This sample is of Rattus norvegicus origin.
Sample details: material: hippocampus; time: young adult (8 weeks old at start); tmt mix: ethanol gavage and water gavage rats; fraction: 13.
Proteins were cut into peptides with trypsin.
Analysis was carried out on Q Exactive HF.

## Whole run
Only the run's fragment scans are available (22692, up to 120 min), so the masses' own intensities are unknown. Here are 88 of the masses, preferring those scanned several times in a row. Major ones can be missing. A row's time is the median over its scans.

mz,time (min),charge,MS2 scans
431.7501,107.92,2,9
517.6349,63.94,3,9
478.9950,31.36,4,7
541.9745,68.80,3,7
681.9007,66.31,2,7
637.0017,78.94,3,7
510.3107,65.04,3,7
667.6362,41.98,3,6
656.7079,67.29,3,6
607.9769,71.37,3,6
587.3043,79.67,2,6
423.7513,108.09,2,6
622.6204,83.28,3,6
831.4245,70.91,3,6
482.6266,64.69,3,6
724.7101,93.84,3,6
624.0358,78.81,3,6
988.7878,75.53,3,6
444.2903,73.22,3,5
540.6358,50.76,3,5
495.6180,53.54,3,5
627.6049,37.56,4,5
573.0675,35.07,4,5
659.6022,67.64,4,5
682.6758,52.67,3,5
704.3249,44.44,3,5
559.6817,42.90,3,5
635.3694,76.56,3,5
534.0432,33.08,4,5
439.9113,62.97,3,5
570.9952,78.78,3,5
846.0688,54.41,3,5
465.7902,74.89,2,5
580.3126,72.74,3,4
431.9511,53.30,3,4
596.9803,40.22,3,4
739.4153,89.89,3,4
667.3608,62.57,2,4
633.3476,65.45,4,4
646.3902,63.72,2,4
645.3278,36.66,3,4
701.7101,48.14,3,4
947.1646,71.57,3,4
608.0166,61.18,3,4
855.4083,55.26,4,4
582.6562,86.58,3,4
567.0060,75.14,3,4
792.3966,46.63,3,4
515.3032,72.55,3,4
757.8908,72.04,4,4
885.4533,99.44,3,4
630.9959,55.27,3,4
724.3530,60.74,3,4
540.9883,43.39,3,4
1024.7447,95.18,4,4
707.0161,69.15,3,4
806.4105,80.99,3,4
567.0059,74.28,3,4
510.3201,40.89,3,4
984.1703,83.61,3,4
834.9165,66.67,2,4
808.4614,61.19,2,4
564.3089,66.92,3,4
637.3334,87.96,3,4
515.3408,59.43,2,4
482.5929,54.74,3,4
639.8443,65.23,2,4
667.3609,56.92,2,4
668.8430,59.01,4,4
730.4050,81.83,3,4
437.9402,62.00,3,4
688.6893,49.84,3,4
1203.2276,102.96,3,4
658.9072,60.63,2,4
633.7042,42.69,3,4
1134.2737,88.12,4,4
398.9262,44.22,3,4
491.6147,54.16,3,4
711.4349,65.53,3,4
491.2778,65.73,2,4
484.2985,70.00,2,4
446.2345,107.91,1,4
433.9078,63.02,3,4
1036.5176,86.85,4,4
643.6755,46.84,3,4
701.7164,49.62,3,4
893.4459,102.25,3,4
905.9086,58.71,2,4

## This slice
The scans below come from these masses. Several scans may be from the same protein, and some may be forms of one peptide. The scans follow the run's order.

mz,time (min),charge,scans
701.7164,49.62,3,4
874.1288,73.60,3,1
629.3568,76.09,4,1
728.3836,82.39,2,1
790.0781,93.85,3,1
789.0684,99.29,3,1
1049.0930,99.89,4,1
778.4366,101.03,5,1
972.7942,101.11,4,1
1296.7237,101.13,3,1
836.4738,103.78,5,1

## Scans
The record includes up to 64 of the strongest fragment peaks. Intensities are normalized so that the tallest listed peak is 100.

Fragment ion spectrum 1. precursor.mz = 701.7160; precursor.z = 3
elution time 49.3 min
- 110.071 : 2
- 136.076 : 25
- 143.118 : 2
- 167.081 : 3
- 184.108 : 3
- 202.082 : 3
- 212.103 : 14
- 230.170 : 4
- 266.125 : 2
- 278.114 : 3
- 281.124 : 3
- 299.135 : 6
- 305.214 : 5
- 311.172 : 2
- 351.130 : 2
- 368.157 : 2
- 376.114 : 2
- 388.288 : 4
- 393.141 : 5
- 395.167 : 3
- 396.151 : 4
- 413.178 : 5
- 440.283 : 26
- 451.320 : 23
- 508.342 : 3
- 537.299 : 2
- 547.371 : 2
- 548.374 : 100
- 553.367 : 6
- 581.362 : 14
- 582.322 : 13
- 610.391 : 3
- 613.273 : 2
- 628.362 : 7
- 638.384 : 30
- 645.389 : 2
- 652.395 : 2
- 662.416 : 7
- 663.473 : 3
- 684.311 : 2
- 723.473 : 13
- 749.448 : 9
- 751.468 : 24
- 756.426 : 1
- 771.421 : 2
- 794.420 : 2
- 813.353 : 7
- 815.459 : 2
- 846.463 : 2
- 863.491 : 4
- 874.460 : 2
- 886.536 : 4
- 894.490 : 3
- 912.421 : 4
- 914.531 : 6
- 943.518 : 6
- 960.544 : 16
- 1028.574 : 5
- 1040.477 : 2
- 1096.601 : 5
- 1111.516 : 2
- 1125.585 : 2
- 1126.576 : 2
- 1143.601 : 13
Match: (+304.21)-YLGLYNDPNSNPK(+304.21), 99%
Protein: Electrogenic aspartate/glutamate antiporter SLC25A12, mitochondrial (Slc25a12, F1LX07)
Peak annotations: Imm-Y 136.076, internal-PN-CO 184.108, internal-NS 202.082, internal-PN 212.103, internal-YN 278.114, internal-PNS-H2O 281.124, internal-PNS 299.135, tag ion 305.214, internal-YND 393.141, internal-PNSN 413.178, a_1 440.283, y_1 451.320, y_2 548.374, a_2 553.367, b_2 581.362, a_3 610.391, b_3 638.384, y_3-NH3 645.389, y_3 662.416, a_4 723.473, y_4 749.448, b_4 751.468, y_5-NH3 846.463, y_5 863.491, a_5 886.536, b_5 914.531, y_6-NH3 943.518, y_6 960.544, b_6 1028.574, b_7-H2O 1125.585, b_7-NH3 1126.576, b_7 1143.601

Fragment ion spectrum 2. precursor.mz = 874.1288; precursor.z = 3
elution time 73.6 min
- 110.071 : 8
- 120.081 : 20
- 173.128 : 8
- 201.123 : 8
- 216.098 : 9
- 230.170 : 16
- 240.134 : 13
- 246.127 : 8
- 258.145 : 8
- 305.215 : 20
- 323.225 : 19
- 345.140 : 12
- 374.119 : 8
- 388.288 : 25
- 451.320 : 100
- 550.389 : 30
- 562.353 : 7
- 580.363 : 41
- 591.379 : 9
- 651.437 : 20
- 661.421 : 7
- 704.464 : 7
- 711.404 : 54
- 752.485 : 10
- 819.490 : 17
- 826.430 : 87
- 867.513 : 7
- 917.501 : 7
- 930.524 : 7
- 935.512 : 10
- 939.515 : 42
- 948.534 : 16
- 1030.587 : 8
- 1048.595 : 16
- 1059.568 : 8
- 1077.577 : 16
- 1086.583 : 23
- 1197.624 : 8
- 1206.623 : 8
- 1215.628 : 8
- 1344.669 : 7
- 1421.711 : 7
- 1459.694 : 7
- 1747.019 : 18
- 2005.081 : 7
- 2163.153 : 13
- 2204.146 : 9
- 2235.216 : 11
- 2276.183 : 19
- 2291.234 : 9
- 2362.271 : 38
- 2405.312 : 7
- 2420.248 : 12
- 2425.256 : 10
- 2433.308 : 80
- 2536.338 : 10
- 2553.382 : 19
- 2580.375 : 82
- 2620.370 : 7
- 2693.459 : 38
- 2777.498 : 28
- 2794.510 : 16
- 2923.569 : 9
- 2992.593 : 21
Match: ISGAEGTK(+304.21)LDEEFLDMEK(+304.21), 99%
Protein: Endophilin-A3 (Sh3gl3, O35180)
Peak annotations: Imm-F 120.081, a_2 173.128, b_2 201.123, internal-SGA 216.098, b_3-H2O 240.134, b_3 258.145, tag ion 305.215, internal-SGAE 345.140, internal-DEE 374.119, y_1 451.320, y_2-H2O 562.353, y_2 580.363, internal-GTK(+304.21) 591.379, internal-K(+304.21)LD 661.421, internal-GTK(+304.21)L 704.464, y_3 711.404, y_4 826.430, y_5 939.515, b_8-H2O 1030.587, b_8 1048.595, y_6 1086.583, y_7-H2O 1197.624, y_7 1215.628, y_8 1344.669, y_9 1459.694, y_11 2005.081, y_13 2163.153, y_16 2420.248, precursor 2620.370

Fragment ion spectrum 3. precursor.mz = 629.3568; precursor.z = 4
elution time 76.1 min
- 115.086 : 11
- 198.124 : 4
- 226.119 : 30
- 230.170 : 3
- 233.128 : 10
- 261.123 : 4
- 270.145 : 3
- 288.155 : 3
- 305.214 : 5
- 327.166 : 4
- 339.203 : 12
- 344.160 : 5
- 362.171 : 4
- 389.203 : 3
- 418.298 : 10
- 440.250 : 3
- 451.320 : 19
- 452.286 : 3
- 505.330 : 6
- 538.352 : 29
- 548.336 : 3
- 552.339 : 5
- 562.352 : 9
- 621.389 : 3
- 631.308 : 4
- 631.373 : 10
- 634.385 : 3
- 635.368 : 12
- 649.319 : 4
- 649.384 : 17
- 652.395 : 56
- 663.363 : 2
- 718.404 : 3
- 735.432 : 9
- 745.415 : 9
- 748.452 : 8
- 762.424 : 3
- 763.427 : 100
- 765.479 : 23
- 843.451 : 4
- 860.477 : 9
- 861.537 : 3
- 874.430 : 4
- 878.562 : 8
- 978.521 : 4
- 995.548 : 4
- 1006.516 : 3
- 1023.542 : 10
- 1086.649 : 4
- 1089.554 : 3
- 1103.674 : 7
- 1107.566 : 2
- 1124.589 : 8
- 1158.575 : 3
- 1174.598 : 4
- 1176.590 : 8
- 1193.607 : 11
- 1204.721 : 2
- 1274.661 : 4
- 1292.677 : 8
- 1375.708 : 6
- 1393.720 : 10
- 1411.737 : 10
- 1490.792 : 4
Match: (+304.21)-LSGSNPYTSVTPQIINSK(+304.21), 99%
Protein: Alpha-actinin-4 (Actn4, Q9QXQ0)
Peak annotations: internal-PQ-CO 198.124, internal-PQ 226.119, internal-PY-CO 233.128, internal-PY 261.123, internal-TSV-H2O 270.145, internal-TSV 288.155, tag ion 305.214, internal-TPQ 327.166, internal-PQI 339.203, internal-PYT-H2O 344.160, internal-PYT 362.171, internal-TSVT 389.203, b_1 418.298, internal-TPQI 440.250, y_1 451.320, internal-PQII 452.286, b_2 505.330, y_2 538.352, y_7²⁺ 552.339, b_3 562.352, a_4 621.389, b_4-H2O 631.373, y_3-H2O 634.385, y_3-NH3 635.368, internal-PYTSVT 649.319, b_4 649.384, y_3 652.395, a_5 735.432, b_5-H2O 745.415, y_4-NH3 748.452, b_5 763.427, y_4 765.479, b_6-NH3 843.451, b_6 860.477, y_5-NH3 861.537, y_5 878.562, a_7 995.548, b_7-NH3 1006.516, b_7 1023.542, y_7-NH3 1086.649, y_7 1103.674, b_8-NH3 1107.566, b_8 1124.589, b_9-H2O 1193.607, y_8 1204.721, b_10-H2O 1292.677, b_11-H2O 1393.720, b_11 1411.737, b_12-H2O 1490.792

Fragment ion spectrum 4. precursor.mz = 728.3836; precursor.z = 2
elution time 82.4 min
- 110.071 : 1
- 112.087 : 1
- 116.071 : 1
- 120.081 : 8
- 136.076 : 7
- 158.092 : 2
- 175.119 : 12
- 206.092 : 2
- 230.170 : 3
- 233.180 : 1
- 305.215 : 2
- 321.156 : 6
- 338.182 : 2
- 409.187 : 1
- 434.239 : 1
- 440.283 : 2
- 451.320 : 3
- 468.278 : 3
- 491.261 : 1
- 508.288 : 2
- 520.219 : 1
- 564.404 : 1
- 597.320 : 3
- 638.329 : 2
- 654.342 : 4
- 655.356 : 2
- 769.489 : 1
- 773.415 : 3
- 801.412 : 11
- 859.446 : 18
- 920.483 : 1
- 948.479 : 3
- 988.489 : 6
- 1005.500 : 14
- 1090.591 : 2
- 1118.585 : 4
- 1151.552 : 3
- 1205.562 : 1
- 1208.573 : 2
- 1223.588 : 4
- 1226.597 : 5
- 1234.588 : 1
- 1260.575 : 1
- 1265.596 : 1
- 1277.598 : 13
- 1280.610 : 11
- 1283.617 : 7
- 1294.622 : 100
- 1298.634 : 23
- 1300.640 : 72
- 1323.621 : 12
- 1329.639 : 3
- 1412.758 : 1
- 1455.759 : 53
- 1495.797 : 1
Match: (+304.21)-YEGFFGLYR, 99%
Protein: Electrogenic aspartate/glutamate antiporter SLC25A12, mitochondrial (Slc25a12, F1LX07) (or a close relative)
Peak annotations: Imm-R-NH3 112.087, Imm-F 120.081, Imm-Y 136.076, y_1-NH3 158.092, y_1 175.119, tag ion 305.215, y_2-NH3 321.156, y_2 338.182, internal-GFFG 409.187, y_3-NH3 434.239, a_1 440.283, b_1 468.278, y_4-NH3 491.261, y_4 508.288, b_2 597.320, y_5-NH3 638.329, b_3 654.342, y_5 655.356, a_4 773.415, b_4 801.412, y_7 859.446, a_5 920.483, b_5 948.479, y_8 988.489, b_6 1005.500, a_7 1090.591, b_7 1118.585, precursor 1455.759

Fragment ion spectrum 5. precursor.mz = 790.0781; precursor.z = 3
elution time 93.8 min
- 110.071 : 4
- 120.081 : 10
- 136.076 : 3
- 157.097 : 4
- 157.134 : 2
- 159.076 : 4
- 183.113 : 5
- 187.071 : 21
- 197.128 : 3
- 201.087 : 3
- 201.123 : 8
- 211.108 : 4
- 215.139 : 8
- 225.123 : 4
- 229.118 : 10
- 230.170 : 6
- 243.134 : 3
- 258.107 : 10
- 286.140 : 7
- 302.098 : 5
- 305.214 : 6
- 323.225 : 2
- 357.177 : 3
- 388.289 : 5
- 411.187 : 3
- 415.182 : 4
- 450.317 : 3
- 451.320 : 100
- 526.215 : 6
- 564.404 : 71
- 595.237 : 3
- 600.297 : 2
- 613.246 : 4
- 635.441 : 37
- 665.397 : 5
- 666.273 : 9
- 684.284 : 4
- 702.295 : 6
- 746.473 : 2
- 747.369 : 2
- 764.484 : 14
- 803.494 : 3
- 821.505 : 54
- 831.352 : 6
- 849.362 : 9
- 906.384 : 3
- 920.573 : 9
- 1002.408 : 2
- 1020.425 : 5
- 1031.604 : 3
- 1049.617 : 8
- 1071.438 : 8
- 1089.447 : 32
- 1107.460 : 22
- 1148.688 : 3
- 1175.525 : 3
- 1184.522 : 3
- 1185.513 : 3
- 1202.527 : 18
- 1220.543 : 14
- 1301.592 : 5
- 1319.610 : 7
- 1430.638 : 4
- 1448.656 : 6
Match: ELGEDSAFGNSLVEVGEALK(+304.21), 99%
Protein: Endophilin-A3 (Sh3gl3, O35180)
Peak annotations: Imm-F 120.081, internal-VG 157.097, internal-SA 159.076, internal-SL-H2O 183.113, internal-GE 187.071, internal-EA 201.087, internal-SL 201.123, internal-VE-H2O 211.108, a_2 215.139, b_2-H2O 225.123, internal-VE 229.118, b_2 243.134, internal-GEA 258.107, internal-EVG 286.140, internal-GED 302.098, tag ion 305.214, internal-VGEA 357.177, b_4-H2O 411.187, internal-LGED 415.182, y_1 451.320, b_5-H2O 526.215, y_2 564.404, b_6-H2O 613.246, y_3 635.441, b_7-H2O 684.284, b_7 702.295, y_4-H2O 746.473, y_4 764.484, y_5-H2O 803.494, y_5 821.505, b_8-H2O 831.352, b_8 849.362, b_9 906.384, y_6 920.573, b_10-H2O 1002.408, b_10 1020.425, y_7-H2O 1031.604, y_7 1049.617, b_11-H2O 1089.447, b_11 1107.460, y_8 1148.688, b_12-H2O 1202.527, b_12 1220.543, b_13-H2O 1301.592, b_13 1319.610, b_14-H2O 1430.638, b_14 1448.656

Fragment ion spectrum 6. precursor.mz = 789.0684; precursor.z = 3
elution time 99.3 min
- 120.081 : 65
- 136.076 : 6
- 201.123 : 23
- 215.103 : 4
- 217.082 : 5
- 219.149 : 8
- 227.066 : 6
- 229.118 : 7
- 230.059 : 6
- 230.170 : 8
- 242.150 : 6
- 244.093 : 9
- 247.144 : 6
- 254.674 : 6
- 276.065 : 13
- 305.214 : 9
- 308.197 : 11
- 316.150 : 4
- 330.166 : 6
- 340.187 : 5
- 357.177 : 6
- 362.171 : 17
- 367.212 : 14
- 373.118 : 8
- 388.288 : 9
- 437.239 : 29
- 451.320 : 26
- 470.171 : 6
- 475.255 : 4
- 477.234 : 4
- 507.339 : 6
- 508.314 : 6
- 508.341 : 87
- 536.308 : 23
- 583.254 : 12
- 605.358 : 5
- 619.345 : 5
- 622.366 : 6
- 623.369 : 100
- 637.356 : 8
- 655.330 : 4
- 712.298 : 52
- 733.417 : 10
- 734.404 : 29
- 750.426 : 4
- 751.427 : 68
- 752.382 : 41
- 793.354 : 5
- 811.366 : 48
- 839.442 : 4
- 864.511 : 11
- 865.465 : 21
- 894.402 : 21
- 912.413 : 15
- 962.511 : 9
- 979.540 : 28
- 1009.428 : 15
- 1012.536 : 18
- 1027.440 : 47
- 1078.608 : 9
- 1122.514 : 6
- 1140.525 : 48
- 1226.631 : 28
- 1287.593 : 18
Match: C(+57.02)DPPLEVTDLFVDIQDGK(+304.21), 99%
Protein: Calmin (Clmn, A0A8I5ZQ75)
Peak annotations: Imm-F 120.081, internal-VT 201.123, internal-VD 215.103, internal-TD 217.082, internal-FV-CO 219.149, internal-EV 229.118, internal-IQ 242.150, internal-QD 244.093, internal-FV 247.144, y_2²⁺ 254.674, b_2 276.065, tag ion 305.214, internal-PPL 308.197, internal-VTD 316.150, internal-EVT 330.166, internal-PLE 340.187, internal-DIQ 357.177, internal-FVD 362.171, y_4-H2O²⁺ 367.212, b_3 373.118, internal-PPLE 437.239, y_1 451.320, b_4 470.171, internal-DLFV 475.255, internal-TDLF 477.234, y_2 508.341, internal-PPLEV 536.308, b_5 583.254, y_3-H2O 605.358, y_3 623.369, internal-PPLEVT 637.356, internal-PLEVTD 655.330, b_6 712.298, y_4-H2O 733.417, y_4-NH3 734.404, y_4 751.427, b_7-H2O 793.354, b_7 811.366, y_5 864.511, b_8-H2O 894.402, b_8 912.413, y_6-NH3 962.511, y_6 979.540, b_9-H2O 1009.428, b_9 1027.440, y_7 1078.608, b_10-H2O 1122.514, b_10 1140.525, b_11 1287.593

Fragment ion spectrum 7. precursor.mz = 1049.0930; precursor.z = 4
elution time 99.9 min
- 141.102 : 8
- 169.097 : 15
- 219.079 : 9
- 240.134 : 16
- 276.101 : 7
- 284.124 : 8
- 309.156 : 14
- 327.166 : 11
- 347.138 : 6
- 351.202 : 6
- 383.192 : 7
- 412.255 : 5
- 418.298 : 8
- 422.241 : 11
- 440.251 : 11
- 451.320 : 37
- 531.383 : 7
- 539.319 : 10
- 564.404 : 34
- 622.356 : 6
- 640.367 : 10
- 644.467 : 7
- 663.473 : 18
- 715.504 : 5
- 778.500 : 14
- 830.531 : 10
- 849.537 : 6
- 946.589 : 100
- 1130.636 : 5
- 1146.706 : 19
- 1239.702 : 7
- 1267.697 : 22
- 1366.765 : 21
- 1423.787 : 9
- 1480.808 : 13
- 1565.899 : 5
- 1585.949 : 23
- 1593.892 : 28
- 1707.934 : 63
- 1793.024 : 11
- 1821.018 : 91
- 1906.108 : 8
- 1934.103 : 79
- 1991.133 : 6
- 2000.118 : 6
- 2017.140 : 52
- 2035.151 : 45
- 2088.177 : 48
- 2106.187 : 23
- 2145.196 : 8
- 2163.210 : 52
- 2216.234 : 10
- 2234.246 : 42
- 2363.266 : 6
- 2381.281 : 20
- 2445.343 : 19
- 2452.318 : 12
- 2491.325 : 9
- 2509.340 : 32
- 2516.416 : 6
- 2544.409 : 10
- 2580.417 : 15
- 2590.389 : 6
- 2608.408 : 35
Match: (+304.21)-LLLADENGHVGGINLLTAGAM(+15.99)AGVPAASLVTPADVIK(+304.21), 99%
Protein: Electrogenic aspartate/glutamate antiporter SLC25A12, mitochondrial (Slc25a12, F1LX07)
Peak annotations: internal-PA-CO 141.102, internal-PA 169.097, internal-AM(+15.99) 219.079, internal-PAA 240.134, internal-GAM(+15.99) 276.101, internal-PAD 284.124, internal-PAAS 327.166, internal-AGAM(+15.99) 347.138, internal-PADV 383.192, b_1 418.298, internal-PAASL 440.251, y_1 451.320, b_2 531.383, internal-PAASLV 539.319, y_2 564.404, b_3 644.467, y_3 663.473, b_4 715.504, y_4 778.500, b_5 830.531, y_5 849.537, y_6 946.589, b_8 1130.636, y_8 1146.706, a_9 1239.702, b_9 1267.697, b_10 1366.765, b_11 1423.787, b_12 1480.808, a_13 1565.899, y_13 1585.949, b_13 1593.892, b_14 1707.934, a_15 1793.024, b_15 1821.018, a_16 1906.108, b_16 1934.103, b_17-H2O 2017.140, b_17 2035.151, y_19 2088.177, b_18 2106.187, b_19-H2O 2145.196, b_19 2163.210, b_20-H2O 2216.234, b_20 2234.246, b_21-H2O 2363.266, b_21 2381.281, b_23-CH4SO 2445.343, b_22 2452.318, b_23-H2O 2491.325, b_23 2509.340, b_24-CH4SO 2544.409, a_24 2580.417, b_24-H2O 2590.389, b_24 2608.408

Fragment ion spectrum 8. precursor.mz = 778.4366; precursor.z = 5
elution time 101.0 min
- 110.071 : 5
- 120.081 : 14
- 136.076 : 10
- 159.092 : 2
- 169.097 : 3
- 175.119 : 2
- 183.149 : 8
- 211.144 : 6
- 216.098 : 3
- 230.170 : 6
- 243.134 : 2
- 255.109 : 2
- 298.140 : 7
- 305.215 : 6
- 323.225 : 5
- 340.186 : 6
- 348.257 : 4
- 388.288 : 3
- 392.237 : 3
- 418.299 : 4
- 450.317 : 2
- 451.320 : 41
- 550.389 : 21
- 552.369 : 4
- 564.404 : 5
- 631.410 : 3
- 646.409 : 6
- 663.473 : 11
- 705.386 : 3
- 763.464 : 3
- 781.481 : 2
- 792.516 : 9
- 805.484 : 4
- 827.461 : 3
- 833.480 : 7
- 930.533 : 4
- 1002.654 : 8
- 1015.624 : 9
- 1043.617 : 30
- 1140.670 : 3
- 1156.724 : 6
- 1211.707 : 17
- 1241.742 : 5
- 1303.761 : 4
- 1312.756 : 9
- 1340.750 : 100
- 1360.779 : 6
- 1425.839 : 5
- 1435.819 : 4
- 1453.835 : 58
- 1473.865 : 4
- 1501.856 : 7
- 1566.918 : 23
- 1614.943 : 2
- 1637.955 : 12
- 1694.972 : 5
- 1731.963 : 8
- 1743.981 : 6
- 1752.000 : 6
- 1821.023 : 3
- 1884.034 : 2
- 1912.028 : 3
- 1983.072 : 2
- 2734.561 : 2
Match: (+304.21)-RDGSIPLPAEILAGGC(+57.02)AGGSQVIFTNPLEIVK(+304.21), 99%
Protein: Electrogenic aspartate/glutamate antiporter SLC25A12, mitochondrial (Slc25a12, F1LX07)
Peak annotations: Imm-F 120.081, internal-PA 169.097, internal-IP-CO 183.149, internal-IP 211.144, internal-SQ 216.098, internal-EI 243.134, internal-PAE 298.140, tag ion 305.215, internal-PLE 340.186, y_1 451.320, y_2 550.389, y_3 663.473, y_4 792.516, a_5 805.484, b_5 833.480, b_6 930.533, y_6 1002.654, a_7 1015.624, b_7 1043.617, b_8 1140.670, b_9 1211.707, a_10 1312.756, b_10 1340.750, a_11 1425.839, b_11-H2O 1435.819, b_11 1453.835, b_12 1566.918, b_13 1637.955, b_14 1694.972, b_15 1752.000, a_16 1884.034, b_16 1912.028, b_17 1983.072

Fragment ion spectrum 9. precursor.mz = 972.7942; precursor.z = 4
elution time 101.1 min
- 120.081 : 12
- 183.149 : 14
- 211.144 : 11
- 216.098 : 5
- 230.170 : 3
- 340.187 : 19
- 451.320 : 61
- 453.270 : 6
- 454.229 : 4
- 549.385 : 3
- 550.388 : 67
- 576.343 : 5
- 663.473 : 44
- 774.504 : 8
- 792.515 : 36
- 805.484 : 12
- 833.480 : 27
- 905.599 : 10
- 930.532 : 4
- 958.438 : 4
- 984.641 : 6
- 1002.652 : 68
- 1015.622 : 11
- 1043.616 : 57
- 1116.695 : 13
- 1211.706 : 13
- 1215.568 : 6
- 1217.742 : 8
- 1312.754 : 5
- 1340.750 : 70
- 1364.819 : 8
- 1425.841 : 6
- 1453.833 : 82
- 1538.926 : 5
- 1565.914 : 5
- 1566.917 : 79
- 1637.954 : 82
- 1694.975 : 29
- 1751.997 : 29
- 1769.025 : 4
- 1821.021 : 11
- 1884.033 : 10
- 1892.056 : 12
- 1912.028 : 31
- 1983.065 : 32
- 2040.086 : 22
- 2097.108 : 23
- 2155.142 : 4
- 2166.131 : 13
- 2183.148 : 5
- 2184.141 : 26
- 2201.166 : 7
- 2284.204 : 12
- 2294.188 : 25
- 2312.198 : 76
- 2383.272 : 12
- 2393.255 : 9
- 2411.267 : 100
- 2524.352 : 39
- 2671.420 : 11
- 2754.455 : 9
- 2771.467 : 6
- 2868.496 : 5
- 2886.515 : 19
Same neutral mass as scan 8, at another charge and at about the same time. The peaks in common include scan 8's b_15, b_16, b_17, y_1, y_2, y_3, y_4 and y_6.
Match: (+304.21)-RDGSIPLPAEILAGGC(+57.02)AGGSQVIFTNPLEIVK(+304.21), 99%
Protein: Electrogenic aspartate/glutamate antiporter SLC25A12, mitochondrial (Slc25a12, F1LX07)
Peak annotations: Imm-F 120.081, internal-IP-CO 183.149, internal-IP 211.144, internal-SQ 216.098, internal-PLE 340.187, y_1 451.320, internal-PLEI 453.270, internal-NPLE 454.229, y_2 550.388, b_2 576.343, y_3 663.473, y_4-H2O 774.504, y_4 792.515, a_5 805.484, b_5 833.480, y_5 905.599, b_6 930.532, y_6-H2O 984.641, y_6 1002.652, a_7 1015.622, b_7 1043.616, y_7 1116.695, b_9 1211.706, y_8 1217.742, a_10 1312.754, b_10 1340.750, y_9 1364.819, a_11 1425.841, b_11 1453.833, a_12 1538.926, b_12 1566.917, b_13 1637.954, b_14 1694.975, b_15 1751.997, a_16 1884.033, b_16 1912.028, b_17 1983.065, b_18 2040.086, b_19 2097.108, b_20-H2O 2166.131, b_20 2184.141, a_21 2284.204, b_21-H2O 2294.188, b_21 2312.198, a_22 2383.272, b_22-H2O 2393.255, b_22 2411.267, b_23 2524.352, b_24 2671.420, b_25-H2O 2754.455, b_26-H2O 2868.496, b_26 2886.515

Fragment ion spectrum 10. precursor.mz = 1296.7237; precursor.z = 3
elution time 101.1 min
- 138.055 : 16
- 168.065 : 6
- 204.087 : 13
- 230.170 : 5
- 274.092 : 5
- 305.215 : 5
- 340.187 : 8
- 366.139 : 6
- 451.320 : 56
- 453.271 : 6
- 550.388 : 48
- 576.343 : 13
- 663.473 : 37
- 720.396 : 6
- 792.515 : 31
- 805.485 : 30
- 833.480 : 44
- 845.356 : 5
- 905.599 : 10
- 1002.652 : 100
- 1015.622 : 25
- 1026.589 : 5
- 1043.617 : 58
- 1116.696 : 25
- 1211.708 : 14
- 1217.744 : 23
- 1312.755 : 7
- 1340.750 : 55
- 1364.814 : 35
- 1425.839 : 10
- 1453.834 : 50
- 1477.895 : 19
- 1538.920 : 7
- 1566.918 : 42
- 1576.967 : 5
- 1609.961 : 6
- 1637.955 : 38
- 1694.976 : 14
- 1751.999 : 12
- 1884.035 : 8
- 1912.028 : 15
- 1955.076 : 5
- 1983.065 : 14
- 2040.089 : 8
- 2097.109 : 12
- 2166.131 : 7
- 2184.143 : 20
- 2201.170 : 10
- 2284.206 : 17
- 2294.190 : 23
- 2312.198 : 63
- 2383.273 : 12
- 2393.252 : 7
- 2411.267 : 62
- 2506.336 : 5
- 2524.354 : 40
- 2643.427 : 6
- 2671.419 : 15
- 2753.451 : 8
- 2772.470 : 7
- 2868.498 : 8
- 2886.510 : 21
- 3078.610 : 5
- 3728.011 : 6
The same neutral mass as scan 9, at another charge and at about the same time. The peaks in common include scan 9's y_2, y_3, y_4, y_5, y_6, y_7, y_8 and y_9.
Match: (+304.21)-RDGSIPLPAEILAGGC(+57.02)AGGSQVIFTNPLEIVK(+304.21), 99%
Protein: Electrogenic aspartate/glutamate antiporter SLC25A12, mitochondrial (Slc25a12, F1LX07)
Peak annotations: tag ion 305.215, internal-PLE 340.187, y_1 451.320, internal-PLEI 453.271, y_2 550.388, b_2 576.343, y_3 663.473, b_4 720.396, y_4 792.515, a_5 805.485, b_5 833.480, y_5 905.599, y_6 1002.652, a_7 1015.622, b_7-NH3 1026.589, b_7 1043.617, y_7 1116.696, b_9 1211.708, y_8 1217.744, a_10 1312.755, b_10 1340.750, y_9 1364.814, a_11 1425.839, b_11 1453.834, y_10 1477.895, a_12 1538.920, b_12 1566.918, y_11 1576.967, a_13 1609.961, b_13 1637.955, b_14 1694.976, b_15 1751.999, a_16 1884.035, b_16 1912.028, a_17 1955.076, b_17 1983.065, b_18 2040.089, b_19 2097.109, b_20-H2O 2166.131, b_20 2184.143, a_21 2284.206, b_21-H2O 2294.190, b_21 2312.198, a_22 2383.273, b_22-H2O 2393.252, b_22 2411.267, b_23-H2O 2506.336, b_23 2524.354, a_24 2643.427, b_24 2671.419, b_25 2772.470, b_26-H2O 2868.498, b_26 2886.510

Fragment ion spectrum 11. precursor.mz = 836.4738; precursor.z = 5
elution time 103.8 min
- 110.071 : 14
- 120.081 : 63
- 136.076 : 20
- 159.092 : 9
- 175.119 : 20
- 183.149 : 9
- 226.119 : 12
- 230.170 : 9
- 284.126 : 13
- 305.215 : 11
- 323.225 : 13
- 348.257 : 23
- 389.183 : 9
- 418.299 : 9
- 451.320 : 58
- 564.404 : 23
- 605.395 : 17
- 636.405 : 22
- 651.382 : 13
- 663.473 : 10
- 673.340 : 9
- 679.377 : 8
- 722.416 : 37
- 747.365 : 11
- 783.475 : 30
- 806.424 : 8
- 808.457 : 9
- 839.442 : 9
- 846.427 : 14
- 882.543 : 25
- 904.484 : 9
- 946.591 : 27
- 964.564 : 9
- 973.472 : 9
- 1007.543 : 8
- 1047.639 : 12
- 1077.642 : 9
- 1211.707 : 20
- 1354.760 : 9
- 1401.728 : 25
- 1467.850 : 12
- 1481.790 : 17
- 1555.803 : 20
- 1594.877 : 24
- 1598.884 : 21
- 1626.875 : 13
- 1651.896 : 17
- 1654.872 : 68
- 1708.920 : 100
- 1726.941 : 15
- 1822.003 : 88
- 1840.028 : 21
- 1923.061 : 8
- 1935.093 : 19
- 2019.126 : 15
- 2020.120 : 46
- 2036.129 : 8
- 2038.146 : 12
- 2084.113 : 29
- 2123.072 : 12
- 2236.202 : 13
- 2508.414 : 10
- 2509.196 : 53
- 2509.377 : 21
Compared with scan 7, this peptide measures about 15.01 Da lighter. Recurring here: that scan's b_1, y_1, y_2, y_3 and y_6.
Match: (+304.21)-LLLADEN(+0.98)GHVGGINLLTAGAMAGVPAASLVTPADVIK(+304.21), 75%
Protein: Electrogenic aspartate/glutamate antiporter SLC25A12, mitochondrial (Slc25a12, F1LX07), if the peptide is right
Peak annotations: Imm-H 110.071, internal-PAD 284.126, tag ion 305.215, b_1 418.299, y_1 451.320, y_2 564.404, y_3 663.473, y_6 946.591, y_7 1047.639, b_12 1481.790, b_13 1594.877, b_14 1708.920, b_15 1822.003, b_16 1935.093, b_17-NH3 2019.126, b_17 2036.129

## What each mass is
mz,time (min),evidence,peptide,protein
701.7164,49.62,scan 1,(+304.21)-YLGLYNDPNSNPK(+304.21),Slc25a12
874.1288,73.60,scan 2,ISGAEGTK(+304.21)LDEEFLDMEK(+304.21),Sh3gl3
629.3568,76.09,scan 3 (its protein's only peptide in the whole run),(+304.21)-LSGSNPYTSVTPQIINSK(+304.21),Actn4 (rests on one peptide)
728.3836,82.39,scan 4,(+304.21)-YEGFFGLYR,Slc25a12 (or a close relative)
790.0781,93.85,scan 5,ELGEDSAFGNSLVEVGEALK(+304.21),Sh3gl3
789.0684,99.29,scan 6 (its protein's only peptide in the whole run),C(+57.02)DPPLEVTDLFVDIQDGK(+304.21),Clmn (rests on one peptide)
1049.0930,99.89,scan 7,(+304.21)-LLLADENGHVGGINLLTAGAM(+15.99)AGVPAASLVTPADVIK(+304.21),Slc25a12
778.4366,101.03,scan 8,(+304.21)-RDGSIPLPAEILAGGC(+57.02)AGGSQVIFTNPLEIVK(+304.21),Slc25a12
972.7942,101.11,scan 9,(+304.21)-RDGSIPLPAEILAGGC(+57.02)AGGSQVIFTNPLEIVK(+304.21),Slc25a12
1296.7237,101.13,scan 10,(+304.21)-RDGSIPLPAEILAGGC(+57.02)AGGSQVIFTNPLEIVK(+304.21),Slc25a12
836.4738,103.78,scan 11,(+304.21)-LLLADEN(+0.98)GHVGGINLLTAGAMAGVPAASLVTPADVIK(+304.21) (uncertain),"Slc25a12, if the peptide is right"

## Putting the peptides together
- Scans 1, 4, 7, 8, 9 and 10: 4 peptides of Electrogenic aspartate/glutamate antiporter SLC25A12, mitochondrial (Slc25a12, F1LX07). These scans cover residues 43-55, 381-389, 419-450 and 506-542 of its 676 residues. 1 of the peptides could also come from a close relative. Scan 11 may belong here too.
- Scans 2 and 5: 2 peptides of Endophilin-A3 (Sh3gl3, O35180). These scans cover residues 21-38 and 103-122 of its 347 residues.